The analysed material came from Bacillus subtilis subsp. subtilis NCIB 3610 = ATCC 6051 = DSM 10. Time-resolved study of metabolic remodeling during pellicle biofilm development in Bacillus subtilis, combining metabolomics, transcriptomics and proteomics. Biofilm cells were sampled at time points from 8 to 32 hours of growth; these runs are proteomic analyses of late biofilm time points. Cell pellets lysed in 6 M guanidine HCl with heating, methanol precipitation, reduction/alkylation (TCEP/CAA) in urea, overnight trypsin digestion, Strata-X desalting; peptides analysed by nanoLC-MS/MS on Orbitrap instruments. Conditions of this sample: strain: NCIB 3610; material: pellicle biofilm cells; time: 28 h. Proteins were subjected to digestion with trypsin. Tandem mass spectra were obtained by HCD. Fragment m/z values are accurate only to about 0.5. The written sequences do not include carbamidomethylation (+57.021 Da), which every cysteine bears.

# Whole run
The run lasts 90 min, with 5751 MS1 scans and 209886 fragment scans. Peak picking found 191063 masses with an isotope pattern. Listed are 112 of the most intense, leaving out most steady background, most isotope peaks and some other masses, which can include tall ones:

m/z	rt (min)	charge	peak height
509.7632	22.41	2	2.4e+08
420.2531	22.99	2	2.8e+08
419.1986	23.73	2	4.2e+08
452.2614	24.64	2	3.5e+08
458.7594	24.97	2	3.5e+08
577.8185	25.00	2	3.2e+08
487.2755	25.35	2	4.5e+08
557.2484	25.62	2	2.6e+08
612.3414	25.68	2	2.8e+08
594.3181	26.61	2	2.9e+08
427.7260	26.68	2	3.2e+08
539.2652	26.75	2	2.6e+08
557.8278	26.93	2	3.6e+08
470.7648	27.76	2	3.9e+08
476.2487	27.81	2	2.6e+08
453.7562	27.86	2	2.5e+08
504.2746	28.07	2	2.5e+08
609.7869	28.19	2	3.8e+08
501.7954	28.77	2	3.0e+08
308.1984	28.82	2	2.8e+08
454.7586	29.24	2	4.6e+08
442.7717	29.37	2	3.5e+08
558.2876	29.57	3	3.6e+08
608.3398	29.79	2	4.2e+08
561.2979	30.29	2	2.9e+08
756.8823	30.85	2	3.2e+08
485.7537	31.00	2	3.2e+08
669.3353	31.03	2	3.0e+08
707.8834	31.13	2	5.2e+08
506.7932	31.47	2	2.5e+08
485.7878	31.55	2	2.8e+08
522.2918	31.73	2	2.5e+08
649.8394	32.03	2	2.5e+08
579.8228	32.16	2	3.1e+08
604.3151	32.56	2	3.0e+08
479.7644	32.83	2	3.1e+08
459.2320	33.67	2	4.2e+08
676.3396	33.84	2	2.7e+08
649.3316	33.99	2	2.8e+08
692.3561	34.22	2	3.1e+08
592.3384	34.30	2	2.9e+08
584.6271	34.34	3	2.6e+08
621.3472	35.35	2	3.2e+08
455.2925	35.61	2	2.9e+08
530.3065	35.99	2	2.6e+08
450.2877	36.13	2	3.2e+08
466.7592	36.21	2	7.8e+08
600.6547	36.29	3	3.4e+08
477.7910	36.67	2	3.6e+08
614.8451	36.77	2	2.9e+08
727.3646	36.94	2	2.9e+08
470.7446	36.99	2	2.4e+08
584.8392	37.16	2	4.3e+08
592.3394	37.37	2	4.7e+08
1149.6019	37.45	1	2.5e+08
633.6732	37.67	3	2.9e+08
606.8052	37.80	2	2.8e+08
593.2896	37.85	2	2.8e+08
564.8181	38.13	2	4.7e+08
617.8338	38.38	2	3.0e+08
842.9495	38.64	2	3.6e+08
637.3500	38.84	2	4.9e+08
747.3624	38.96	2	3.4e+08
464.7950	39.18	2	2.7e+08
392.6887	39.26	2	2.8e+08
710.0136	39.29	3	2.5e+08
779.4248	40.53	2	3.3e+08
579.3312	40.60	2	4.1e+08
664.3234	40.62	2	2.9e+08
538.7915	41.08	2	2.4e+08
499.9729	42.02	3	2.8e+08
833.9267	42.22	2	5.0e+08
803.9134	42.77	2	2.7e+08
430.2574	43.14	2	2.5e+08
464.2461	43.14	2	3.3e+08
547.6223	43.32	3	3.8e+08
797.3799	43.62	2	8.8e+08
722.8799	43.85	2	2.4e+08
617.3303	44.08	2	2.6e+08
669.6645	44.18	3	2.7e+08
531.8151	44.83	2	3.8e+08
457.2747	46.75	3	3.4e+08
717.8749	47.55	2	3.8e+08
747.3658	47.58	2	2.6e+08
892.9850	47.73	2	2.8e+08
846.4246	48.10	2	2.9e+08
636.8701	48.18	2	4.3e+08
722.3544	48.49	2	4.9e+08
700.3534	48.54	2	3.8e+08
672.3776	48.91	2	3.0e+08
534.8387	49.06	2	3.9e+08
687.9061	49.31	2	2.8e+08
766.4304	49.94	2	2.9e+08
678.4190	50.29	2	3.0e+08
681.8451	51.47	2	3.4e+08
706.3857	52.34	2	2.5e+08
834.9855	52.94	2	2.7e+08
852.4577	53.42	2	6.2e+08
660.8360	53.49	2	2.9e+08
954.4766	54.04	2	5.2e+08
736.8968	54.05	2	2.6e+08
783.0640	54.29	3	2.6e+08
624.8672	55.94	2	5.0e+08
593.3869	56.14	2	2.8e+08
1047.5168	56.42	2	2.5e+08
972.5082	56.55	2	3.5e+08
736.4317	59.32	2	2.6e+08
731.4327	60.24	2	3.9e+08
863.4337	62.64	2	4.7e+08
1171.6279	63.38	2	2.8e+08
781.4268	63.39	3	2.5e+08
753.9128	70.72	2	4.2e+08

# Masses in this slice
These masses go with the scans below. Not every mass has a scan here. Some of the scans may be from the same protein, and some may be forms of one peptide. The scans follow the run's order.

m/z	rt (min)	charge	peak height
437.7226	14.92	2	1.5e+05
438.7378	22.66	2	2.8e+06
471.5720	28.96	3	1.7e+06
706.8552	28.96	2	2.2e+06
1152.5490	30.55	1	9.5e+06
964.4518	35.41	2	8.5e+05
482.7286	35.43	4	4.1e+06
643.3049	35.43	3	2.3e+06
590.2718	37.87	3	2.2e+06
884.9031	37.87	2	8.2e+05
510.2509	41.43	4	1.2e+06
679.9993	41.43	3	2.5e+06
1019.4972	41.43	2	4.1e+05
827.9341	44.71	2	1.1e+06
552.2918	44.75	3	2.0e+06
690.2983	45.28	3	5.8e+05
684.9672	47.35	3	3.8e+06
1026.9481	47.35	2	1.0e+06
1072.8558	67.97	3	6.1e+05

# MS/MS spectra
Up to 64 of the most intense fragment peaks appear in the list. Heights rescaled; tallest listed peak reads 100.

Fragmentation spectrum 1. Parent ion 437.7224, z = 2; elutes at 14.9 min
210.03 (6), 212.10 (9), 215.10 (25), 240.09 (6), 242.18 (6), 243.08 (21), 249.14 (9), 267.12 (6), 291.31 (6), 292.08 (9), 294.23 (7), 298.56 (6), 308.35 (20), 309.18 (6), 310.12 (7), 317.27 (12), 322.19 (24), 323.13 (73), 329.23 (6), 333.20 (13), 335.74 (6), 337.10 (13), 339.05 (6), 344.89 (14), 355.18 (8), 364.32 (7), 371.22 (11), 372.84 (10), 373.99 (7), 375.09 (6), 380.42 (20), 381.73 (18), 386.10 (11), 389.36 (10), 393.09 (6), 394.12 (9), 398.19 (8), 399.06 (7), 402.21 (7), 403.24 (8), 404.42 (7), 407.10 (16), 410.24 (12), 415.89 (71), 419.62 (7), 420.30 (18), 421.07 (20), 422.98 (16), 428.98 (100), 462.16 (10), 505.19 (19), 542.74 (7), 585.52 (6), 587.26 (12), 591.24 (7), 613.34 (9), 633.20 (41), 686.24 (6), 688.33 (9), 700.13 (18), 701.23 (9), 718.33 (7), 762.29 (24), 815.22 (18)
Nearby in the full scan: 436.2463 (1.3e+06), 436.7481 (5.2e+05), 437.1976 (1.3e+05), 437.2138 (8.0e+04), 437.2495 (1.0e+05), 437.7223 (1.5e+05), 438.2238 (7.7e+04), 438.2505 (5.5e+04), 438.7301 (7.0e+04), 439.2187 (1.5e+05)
Proposed sequence: no peptide assigned

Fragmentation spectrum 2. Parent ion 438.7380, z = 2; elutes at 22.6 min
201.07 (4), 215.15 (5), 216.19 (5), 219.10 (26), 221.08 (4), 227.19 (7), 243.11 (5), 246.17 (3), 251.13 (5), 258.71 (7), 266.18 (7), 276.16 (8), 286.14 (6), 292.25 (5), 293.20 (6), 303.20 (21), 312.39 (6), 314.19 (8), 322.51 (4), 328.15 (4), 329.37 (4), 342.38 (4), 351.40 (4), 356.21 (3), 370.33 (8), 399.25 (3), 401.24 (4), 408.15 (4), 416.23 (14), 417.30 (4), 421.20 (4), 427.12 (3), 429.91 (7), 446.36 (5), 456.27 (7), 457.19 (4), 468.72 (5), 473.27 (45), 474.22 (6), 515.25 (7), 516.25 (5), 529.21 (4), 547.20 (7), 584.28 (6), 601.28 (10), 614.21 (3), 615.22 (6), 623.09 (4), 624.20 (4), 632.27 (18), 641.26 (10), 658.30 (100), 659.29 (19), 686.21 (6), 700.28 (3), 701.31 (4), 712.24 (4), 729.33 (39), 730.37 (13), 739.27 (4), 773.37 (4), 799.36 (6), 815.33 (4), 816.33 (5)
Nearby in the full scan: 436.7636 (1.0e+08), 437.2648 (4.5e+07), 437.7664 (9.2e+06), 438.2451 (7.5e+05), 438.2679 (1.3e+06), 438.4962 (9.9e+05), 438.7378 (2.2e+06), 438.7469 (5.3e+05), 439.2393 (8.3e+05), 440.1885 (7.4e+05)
Proposed sequence: FAGQGLGAR - confident
Protein: Uncharacterized N-acetyltransferase YesJ (yesJ, O31513)
Peaks accounted for:
246.17,y2
303.20,y3
416.23,y4
473.27,y5
601.28,y6
658.30,y7
729.33,y8
219.10,b2
276.16,b3
286.14,y3-NH3
399.25,y4-NH3
456.27,y5-NH3
584.28,y6-NH3
641.26,y7-NH3
201.07,b2-H2O
417.30,y4+i
474.22,y5+i
659.29,y7+i
730.37,y8+i

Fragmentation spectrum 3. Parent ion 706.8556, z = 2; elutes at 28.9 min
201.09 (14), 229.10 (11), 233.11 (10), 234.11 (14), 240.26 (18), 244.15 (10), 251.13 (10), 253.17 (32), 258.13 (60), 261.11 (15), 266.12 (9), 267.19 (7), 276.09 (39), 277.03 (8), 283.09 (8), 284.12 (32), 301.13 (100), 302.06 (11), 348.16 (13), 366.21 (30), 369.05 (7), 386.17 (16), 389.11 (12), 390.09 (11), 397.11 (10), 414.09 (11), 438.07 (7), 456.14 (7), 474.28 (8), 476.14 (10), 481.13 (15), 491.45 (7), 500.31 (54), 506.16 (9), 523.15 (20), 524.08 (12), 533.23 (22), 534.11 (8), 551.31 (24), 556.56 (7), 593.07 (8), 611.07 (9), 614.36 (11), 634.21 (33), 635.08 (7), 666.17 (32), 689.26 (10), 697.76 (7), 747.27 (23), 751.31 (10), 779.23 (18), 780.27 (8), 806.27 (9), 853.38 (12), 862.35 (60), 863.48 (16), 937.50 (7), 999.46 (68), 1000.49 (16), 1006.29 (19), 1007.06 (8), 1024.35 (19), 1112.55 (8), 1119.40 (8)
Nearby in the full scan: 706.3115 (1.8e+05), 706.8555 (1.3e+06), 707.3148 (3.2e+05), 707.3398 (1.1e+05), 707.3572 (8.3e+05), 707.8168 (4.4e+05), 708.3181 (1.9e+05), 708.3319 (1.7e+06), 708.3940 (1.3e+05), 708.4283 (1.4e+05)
Proposed sequence: GQDIHDITGSIEK - confident
Protein: Uncharacterized N-acetyltransferase YesJ (yesJ, O31513)
Peaks accounted for:
276.09,y2
389.11,y3
476.14,y4
533.23,y5
634.21,y6
747.27,y7
862.35,y8
999.46,y9
500.31,y9(2+)
1112.55,y10
556.56,y10(2+)
614.36,y11(2+)
301.13,b3
414.09,b4
551.31,b5
666.17,b6
779.23,b7
937.50,b9
1024.35,b10
283.09,b3-H2O
397.11,b4-NH3
1006.29,b10-H2O
1119.40,b11-H2O
386.17,a4
523.15,a5
751.31,a7
697.76,precursor-H2O(2+)
635.08,y6+i
780.27,b7+i
863.48,y8+i
1000.49,y9+i

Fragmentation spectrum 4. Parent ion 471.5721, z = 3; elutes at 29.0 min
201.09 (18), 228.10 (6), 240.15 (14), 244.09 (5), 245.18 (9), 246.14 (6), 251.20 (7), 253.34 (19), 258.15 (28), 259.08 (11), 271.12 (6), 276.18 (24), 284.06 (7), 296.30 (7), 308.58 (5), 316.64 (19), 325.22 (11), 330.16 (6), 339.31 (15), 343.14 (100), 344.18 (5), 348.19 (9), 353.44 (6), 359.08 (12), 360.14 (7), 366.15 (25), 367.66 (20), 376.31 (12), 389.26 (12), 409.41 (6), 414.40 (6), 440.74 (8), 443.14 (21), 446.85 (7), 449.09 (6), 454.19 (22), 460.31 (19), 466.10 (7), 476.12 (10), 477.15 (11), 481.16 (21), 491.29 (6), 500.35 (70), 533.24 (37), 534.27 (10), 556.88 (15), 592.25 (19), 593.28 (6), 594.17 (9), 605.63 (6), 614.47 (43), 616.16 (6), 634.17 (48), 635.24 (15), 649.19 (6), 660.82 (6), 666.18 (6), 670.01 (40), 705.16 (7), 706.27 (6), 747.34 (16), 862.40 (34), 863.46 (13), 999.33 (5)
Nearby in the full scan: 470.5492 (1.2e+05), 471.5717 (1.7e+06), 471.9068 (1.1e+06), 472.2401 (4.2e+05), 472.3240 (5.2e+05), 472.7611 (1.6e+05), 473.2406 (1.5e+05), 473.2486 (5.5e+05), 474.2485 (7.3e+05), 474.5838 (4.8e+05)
The same neutral mass as scan 3, at another charge and at about the same time. Shared peaks include scan 3's y4, y5, y7, y8, y9, y9(2+), y10(2+) and y11(2+).
Proposed sequence: GQDIHDITGSIEK - confident
Protein: Uncharacterized N-acetyltransferase YesJ (yesJ, O31513)
Peaks accounted for:
389.26,y3
476.12,y4
533.24,y5
747.34,y7
862.40,y8
999.33,y9
500.35,y9(2+)
556.88,y10(2+)
614.47,y11(2+)
666.18,b6
440.74,b8(2+)
258.15,y2-H2O
308.58,y6-H2O(2+)
491.29,y9-H2O(2+)
284.06,b3-NH3
649.19,b6-NH3
460.31,b9-H2O(2+)
276.18,y2 or b5(2+)
634.17,y6 or b12(2+)
534.27,y5+i
863.46,y8+i

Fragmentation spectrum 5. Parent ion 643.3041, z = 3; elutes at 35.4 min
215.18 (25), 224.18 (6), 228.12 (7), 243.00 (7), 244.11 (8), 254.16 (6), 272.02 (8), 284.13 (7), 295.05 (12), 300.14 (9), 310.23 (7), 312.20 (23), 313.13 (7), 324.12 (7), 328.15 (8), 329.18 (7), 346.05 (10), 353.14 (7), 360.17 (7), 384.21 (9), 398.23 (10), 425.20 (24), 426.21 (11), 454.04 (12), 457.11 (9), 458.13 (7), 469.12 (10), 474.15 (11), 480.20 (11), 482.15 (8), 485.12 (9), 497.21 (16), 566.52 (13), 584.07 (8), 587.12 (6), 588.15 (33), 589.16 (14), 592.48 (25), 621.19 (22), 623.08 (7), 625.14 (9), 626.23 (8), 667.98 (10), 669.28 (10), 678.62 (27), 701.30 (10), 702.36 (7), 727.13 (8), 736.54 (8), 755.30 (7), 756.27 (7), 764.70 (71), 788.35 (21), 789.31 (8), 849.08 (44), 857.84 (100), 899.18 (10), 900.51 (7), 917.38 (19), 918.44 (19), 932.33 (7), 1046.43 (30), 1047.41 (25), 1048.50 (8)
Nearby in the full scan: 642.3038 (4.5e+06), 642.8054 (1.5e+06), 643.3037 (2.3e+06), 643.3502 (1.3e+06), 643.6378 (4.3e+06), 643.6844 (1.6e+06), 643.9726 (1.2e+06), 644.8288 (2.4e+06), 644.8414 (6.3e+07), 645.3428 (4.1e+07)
Proposed sequence: TLWGDDGHEESIYLHR - confident
Protein: Uncharacterized N-acetyltransferase YesJ (yesJ, O31513)
Peaks accounted for:
312.20,y2
425.20,y3
588.15,y4
701.30,y5
788.35,y6
917.38,y7
1046.43,y8
592.48,y9(2+)
621.19,y10(2+)
764.70,y13(2+)
857.84,y14(2+)
215.18,b2
669.28,y11-H2O(2+)
755.30,y13-H2O(2+)
497.21,b9-H2O(2+)
295.05,y2-NH3 or y4(2+)
589.16,y4+i
789.31,y6+i
1047.41,y8+i

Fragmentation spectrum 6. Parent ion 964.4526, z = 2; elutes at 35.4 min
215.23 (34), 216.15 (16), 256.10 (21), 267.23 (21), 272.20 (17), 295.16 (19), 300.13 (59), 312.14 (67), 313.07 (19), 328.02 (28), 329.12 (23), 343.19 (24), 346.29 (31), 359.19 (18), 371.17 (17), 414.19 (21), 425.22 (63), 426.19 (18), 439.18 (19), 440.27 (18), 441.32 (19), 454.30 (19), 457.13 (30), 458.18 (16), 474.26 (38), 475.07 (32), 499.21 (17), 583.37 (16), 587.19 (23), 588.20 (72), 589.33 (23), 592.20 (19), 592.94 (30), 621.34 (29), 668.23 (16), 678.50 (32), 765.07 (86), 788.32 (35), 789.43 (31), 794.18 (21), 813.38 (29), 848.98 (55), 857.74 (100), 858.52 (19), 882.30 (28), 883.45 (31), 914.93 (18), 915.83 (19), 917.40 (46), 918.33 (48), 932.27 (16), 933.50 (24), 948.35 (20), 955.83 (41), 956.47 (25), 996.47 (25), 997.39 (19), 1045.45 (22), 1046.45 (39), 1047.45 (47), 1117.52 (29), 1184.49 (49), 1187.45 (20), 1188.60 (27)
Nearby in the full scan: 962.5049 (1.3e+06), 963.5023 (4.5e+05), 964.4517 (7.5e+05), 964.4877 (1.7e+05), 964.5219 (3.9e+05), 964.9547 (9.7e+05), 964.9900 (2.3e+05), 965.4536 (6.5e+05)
Same neutral mass as scan 5, at another charge and at about the same time. Recurring here: that scan's y2, y3, y4, y6, y7, y8 and y9(2+).
Proposed sequence: TLWGDDGHEESIYLHR - confident
Protein: Uncharacterized N-acetyltransferase YesJ (yesJ, O31513)
Peaks accounted for:
312.14,y2
425.22,y3
588.20,y4
788.32,y6
917.40,y7
1046.45,y8
592.20,y9(2+)
678.50,y11(2+)
458.18,b4
882.30,b8
426.19,y3+i
589.33,y4+i

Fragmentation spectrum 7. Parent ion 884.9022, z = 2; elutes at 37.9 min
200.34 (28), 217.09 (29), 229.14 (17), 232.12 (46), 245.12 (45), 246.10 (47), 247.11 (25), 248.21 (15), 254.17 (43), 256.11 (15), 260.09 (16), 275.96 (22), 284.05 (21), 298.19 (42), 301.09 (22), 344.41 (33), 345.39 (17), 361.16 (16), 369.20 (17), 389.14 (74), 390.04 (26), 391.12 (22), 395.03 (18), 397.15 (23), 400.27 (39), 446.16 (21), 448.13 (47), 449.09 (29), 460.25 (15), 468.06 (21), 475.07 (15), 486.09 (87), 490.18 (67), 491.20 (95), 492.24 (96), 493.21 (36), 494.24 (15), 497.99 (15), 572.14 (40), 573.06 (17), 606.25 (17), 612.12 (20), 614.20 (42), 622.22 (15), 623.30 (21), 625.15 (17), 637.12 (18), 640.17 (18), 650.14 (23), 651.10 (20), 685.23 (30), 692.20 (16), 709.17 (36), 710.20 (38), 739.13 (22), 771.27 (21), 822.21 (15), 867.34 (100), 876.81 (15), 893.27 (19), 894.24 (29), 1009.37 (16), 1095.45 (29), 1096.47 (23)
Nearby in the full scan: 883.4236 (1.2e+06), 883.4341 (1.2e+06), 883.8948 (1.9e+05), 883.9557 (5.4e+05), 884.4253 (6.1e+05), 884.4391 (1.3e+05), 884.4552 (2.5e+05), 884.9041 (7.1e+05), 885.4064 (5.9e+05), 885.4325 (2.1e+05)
Proposed sequence: LDCVADSDALHSFYR - fairly confident
Protein: Uncharacterized N-acetyltransferase YesJ (yesJ, O31513)
Peaks accounted for:
572.14,y4
709.17,y5
822.21,y6
893.27,y7
1095.45,y9
229.14,b2
389.14,b3
468.06,y3-NH3
692.20,y5-NH3
361.16,a3
460.25,a4
390.04,b3+i
573.06,y4+i
1096.47,y9+i

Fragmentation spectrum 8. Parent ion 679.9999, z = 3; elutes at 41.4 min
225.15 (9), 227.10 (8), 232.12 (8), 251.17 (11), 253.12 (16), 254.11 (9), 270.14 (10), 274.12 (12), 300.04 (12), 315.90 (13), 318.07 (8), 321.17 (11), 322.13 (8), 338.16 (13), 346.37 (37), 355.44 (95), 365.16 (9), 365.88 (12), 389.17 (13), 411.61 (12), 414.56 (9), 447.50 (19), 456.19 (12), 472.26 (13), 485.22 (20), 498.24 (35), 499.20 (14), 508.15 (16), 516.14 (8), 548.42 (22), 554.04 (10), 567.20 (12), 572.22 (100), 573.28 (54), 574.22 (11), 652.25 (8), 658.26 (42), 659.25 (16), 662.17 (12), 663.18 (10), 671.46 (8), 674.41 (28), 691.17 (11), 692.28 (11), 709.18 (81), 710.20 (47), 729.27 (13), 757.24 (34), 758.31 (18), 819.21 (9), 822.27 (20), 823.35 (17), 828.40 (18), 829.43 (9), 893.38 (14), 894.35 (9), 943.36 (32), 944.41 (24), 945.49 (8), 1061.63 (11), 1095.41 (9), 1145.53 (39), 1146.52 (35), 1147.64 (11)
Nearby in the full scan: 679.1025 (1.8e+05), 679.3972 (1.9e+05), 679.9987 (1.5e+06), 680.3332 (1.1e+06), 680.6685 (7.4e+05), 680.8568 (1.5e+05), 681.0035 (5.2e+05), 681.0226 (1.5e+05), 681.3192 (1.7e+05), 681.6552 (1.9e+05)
Relative to scan 7, this peptide measures about 269.19 Da heavier. Shared peaks include that scan's y4, y5, y6, y7 and y9. Moved by the same mass: scan 7's b2 to 498.24 (b4 here), b3 to 658.26 (b5 here).
Proposed sequence: IRLDCVADSDALHSFYR - confident
Protein: Uncharacterized N-acetyltransferase YesJ (yesJ, O31513)
Peaks accounted for:
338.16,y2
485.22,y3
572.22,y4
709.18,y5
822.27,y6
411.61,y6(2+)
893.38,y7
1095.41,y9
548.42,y9(2+)
270.14,b2
498.24,b4
658.26,b5
757.24,b6
943.36,b8
472.26,b8(2+)
516.14,b9(2+)
1145.53,b10
253.12,b2-NH3
365.16,b3-H2O
828.40,b7 or y14(2+)
499.20,b4+i
659.25,b5+i
710.20,y5+i
758.31,b6+i
894.35,y7+i
944.41,b8+i
1146.52,b10+i

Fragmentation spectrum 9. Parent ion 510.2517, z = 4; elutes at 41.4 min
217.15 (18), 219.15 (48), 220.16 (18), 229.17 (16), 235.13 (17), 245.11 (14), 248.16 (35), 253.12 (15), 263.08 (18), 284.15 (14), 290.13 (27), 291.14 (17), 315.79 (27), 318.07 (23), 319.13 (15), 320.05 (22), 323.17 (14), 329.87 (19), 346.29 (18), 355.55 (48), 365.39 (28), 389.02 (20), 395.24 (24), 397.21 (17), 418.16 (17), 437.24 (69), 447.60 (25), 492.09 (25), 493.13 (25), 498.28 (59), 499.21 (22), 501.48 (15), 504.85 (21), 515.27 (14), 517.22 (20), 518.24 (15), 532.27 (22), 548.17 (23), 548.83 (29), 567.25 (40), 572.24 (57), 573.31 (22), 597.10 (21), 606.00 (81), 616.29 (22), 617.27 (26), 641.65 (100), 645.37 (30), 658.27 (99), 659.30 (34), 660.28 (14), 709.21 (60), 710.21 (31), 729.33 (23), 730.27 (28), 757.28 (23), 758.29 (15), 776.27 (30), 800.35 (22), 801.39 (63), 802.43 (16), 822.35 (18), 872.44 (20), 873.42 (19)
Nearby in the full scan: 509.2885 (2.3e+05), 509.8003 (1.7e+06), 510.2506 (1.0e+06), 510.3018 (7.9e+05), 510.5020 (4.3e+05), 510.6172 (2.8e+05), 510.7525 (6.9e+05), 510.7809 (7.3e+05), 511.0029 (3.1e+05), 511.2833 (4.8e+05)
Same neutral mass as scan 8, in a different charge state and at about the same time. The peaks in common include scan 8's b4, b5, b6, y4, y5, y6 and y9(2+).
Proposed sequence: IRLDCVADSDALHSFYR - confident
Protein: Uncharacterized N-acetyltransferase YesJ (yesJ, O31513)
Peaks accounted for:
572.24,y4
709.21,y5
822.35,y6
504.85,y8(2+)
548.17,y9(2+)
606.00,y10(2+)
641.65,y11(2+)
498.28,b4
658.27,b5
329.87,b5(2+)
757.28,b6
253.12,b2-NH3
499.21,b4+i
659.30,b5+i
710.21,y5+i

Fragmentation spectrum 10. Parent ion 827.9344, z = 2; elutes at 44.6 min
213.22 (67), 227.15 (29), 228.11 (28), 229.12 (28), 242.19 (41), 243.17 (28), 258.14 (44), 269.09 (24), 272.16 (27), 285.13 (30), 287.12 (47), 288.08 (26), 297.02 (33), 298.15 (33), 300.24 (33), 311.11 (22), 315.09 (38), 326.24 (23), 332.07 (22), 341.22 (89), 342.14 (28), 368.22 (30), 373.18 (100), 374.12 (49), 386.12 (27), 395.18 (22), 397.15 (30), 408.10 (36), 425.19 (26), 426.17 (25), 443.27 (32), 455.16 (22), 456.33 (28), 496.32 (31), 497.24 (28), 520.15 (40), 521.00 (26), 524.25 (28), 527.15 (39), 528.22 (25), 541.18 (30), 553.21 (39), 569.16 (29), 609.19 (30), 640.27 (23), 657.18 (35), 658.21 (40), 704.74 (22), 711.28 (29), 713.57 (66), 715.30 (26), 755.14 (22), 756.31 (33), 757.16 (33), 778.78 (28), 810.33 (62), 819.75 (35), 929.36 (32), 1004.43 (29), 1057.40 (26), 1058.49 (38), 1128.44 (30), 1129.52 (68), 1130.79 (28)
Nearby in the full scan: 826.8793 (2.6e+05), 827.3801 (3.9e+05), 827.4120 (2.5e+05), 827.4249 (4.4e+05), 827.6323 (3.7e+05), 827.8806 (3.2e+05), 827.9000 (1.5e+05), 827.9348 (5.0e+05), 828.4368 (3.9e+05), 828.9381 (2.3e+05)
Proposed sequence: VLQWAETGIHFPEK - confident
Protein: Uncharacterized N-acetyltransferase YesJ (yesJ, O31513)
Peaks accounted for:
373.18,y3
520.15,y4
657.18,y5
1057.40,y9
1128.44,y10
213.22,b2
341.22,b3
527.15,b4
640.27,y5-NH3

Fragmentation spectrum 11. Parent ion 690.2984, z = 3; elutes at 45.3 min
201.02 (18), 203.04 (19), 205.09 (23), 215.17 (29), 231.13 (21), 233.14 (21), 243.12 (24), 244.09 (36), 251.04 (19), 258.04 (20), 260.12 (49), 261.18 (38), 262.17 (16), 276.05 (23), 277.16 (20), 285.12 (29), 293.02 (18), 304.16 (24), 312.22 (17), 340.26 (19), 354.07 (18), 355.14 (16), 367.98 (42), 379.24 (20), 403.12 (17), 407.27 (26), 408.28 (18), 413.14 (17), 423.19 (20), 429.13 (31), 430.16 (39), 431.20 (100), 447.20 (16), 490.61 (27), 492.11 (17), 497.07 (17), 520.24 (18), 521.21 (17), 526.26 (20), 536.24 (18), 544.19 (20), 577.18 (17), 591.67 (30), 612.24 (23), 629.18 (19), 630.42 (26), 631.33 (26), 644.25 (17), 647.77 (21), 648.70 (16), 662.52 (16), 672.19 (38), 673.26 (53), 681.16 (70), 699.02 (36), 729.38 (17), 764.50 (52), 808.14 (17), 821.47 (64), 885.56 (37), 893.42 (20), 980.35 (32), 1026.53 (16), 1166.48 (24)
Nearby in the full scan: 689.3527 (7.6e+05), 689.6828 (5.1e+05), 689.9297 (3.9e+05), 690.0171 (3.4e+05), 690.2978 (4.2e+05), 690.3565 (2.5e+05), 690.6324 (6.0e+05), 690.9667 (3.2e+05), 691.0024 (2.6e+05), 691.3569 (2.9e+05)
Proposed sequence: M[Oxidation]GYEFMGADASGYHLFEK - confident
Protein: Uncharacterized N-acetyltransferase YesJ (yesJ, O31513)
Peaks accounted for:
276.05,y2
423.19,y3
536.24,y4
673.26,y5
893.42,y7
447.20,y7(2+)
980.35,y8
490.61,y8(2+)
526.26,y9(2+)
1166.48,y10
647.77,y12(2+)
205.09,b2
367.98,b3
497.07,b4
644.25,b5
699.02,b13(2+)
258.04,y2-H2O

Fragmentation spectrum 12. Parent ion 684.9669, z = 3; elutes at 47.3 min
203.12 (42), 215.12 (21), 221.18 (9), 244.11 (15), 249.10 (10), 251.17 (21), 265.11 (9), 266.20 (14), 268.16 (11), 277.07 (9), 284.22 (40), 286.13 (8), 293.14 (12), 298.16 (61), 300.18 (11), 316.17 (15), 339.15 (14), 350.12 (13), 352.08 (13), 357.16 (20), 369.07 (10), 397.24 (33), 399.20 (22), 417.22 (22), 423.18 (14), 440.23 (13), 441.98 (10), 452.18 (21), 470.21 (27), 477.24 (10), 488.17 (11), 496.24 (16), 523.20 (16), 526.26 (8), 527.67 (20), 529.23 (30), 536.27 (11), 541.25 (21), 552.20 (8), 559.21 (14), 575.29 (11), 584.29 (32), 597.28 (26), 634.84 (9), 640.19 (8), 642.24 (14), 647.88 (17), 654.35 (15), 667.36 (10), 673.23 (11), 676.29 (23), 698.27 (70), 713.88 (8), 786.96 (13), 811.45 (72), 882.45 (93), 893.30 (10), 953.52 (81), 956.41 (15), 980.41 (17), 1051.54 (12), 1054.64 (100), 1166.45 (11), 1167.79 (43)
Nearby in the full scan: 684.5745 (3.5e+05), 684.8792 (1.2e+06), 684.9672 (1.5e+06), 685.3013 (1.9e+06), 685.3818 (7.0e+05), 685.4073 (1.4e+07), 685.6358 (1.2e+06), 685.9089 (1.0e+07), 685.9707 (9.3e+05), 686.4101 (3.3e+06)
Against scan 11, the neutral mass is about 15.99 Da lighter. The peaks in common include that scan's y3, y4, y5, y7, y8, y9(2+), y10 and y12(2+). Moved by the same mass: scan 11's b3 to 352.08.
Proposed sequence: MGYEFMGADASGYHLFEK - fairly confident
Protein: Uncharacterized N-acetyltransferase YesJ (yesJ, O31513)
Peaks accounted for:
423.18,y3
536.27,y4
673.23,y5
893.30,y7
980.41,y8
1051.54,y9
526.26,y9(2+)
1166.45,y10
647.88,y12(2+)
786.96,y14(2+)
352.08,b3

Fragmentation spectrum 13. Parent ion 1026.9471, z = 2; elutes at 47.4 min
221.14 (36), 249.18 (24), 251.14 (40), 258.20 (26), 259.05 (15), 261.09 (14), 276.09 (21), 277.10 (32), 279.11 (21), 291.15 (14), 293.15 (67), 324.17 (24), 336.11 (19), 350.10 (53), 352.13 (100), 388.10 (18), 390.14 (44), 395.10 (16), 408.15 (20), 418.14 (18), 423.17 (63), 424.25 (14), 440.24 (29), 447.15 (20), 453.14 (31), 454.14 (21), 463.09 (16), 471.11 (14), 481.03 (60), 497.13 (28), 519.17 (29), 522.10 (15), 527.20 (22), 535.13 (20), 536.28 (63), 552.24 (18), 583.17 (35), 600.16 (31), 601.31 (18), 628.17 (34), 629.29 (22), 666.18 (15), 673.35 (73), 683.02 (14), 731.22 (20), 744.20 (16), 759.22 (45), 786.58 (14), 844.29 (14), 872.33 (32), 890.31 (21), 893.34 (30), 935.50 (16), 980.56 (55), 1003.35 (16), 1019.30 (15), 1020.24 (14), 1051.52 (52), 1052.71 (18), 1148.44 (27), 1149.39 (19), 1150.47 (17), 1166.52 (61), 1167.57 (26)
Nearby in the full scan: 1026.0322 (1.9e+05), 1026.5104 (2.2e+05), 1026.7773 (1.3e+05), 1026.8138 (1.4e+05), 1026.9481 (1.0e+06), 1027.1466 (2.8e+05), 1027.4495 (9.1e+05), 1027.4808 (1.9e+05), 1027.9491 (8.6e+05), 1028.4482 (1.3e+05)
The same neutral mass as scan 12, at another charge and at about the same time. Recurring here: that scan's b3, y3, y4, y5, y7, y8, y9 and y10.
Proposed sequence: MGYEFMGADASGYHLFEK - confident
Protein: Uncharacterized N-acetyltransferase YesJ (yesJ, O31513)
Peaks accounted for:
276.09,y2
423.17,y3
536.28,y4
673.35,y5
893.34,y7
980.56,y8
1051.52,y9
1166.52,y10
352.13,b3
481.03,b4
628.17,b5
759.22,b6
463.09,b4-H2O
324.17,a3
453.14,a4
731.22,a6
424.25,y3+i
1052.71,y9+i
1167.57,y10+i

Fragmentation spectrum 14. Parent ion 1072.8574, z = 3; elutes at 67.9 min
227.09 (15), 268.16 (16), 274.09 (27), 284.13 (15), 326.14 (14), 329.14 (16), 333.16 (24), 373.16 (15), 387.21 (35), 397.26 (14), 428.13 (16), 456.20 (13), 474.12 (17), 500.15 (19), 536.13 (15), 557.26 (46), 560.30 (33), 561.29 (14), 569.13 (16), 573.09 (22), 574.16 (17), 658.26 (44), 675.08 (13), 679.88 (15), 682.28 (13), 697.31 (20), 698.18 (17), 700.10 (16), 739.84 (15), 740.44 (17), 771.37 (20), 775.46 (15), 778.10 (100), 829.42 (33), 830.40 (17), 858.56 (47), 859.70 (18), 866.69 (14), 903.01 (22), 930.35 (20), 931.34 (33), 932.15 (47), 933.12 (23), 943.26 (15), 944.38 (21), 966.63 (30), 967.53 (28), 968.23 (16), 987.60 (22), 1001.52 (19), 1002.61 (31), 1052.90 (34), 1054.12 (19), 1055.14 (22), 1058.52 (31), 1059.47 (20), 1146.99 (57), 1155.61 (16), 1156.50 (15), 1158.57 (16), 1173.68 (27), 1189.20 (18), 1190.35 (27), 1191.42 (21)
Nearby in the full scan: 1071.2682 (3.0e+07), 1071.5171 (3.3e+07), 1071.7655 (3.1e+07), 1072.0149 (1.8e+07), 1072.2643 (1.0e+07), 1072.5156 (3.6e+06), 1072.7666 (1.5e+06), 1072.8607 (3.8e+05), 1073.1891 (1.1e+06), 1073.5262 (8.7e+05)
Proposed sequence: IENETIADGFYACPAVYEDAESITGLLVR - fairly confident
Protein: Uncharacterized N-acetyltransferase YesJ (yesJ, O31513)
Peaks accounted for:
274.09,y2
387.21,y3
500.15,y4
557.26,y5
658.26,y6
858.56,y8
987.60,y9
1058.52,y10
1173.68,y11
700.10,b6
943.26,b9
1155.61,y11-H2O
569.13,b5-H2O
682.28,b6-H2O
329.14,a3
771.37,y7 or b7
859.70,y8+i
1059.47,y10+i

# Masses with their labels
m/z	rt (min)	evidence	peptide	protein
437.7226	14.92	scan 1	unknown	-
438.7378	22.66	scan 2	FAGQGLGAR	yesJ
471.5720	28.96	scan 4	GQDIHDITGSIEK	yesJ
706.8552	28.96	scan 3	GQDIHDITGSIEK	yesJ
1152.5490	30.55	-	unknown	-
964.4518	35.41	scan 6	TLWGDDGHEESIYLHR	yesJ
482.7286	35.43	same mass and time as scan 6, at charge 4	TLWGDDGHEESIYLHR	yesJ
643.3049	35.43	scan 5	TLWGDDGHEESIYLHR	yesJ
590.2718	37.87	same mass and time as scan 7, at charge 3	LDCVADSDALHSFYR	yesJ
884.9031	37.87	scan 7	LDCVADSDALHSFYR	yesJ
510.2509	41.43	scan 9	IRLDCVADSDALHSFYR	yesJ
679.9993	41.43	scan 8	IRLDCVADSDALHSFYR	yesJ
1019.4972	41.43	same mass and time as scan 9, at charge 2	IRLDCVADSDALHSFYR	yesJ
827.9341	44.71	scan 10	VLQWAETGIHFPEK	yesJ
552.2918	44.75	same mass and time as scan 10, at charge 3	VLQWAETGIHFPEK	yesJ
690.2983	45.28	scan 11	M[Oxidation]GYEFMGADASGYHLFEK	yesJ
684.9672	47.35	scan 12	MGYEFMGADASGYHLFEK	yesJ
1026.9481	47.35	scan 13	MGYEFMGADASGYHLFEK	yesJ
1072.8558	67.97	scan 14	IENETIADGFYACPAVYEDAESITGLLVR	yesJ

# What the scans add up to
- Scans 2, 3, 4, 5, 6, 7, 8, 9, 10, 11, 12, 13 and 14: 8 peptides of Uncharacterized N-acetyltransferase YesJ (yesJ, O31513). These scans cover residues 6-34, 53-65, 93-108, 115-137, 140-156 and 158-175 of its 180 residues.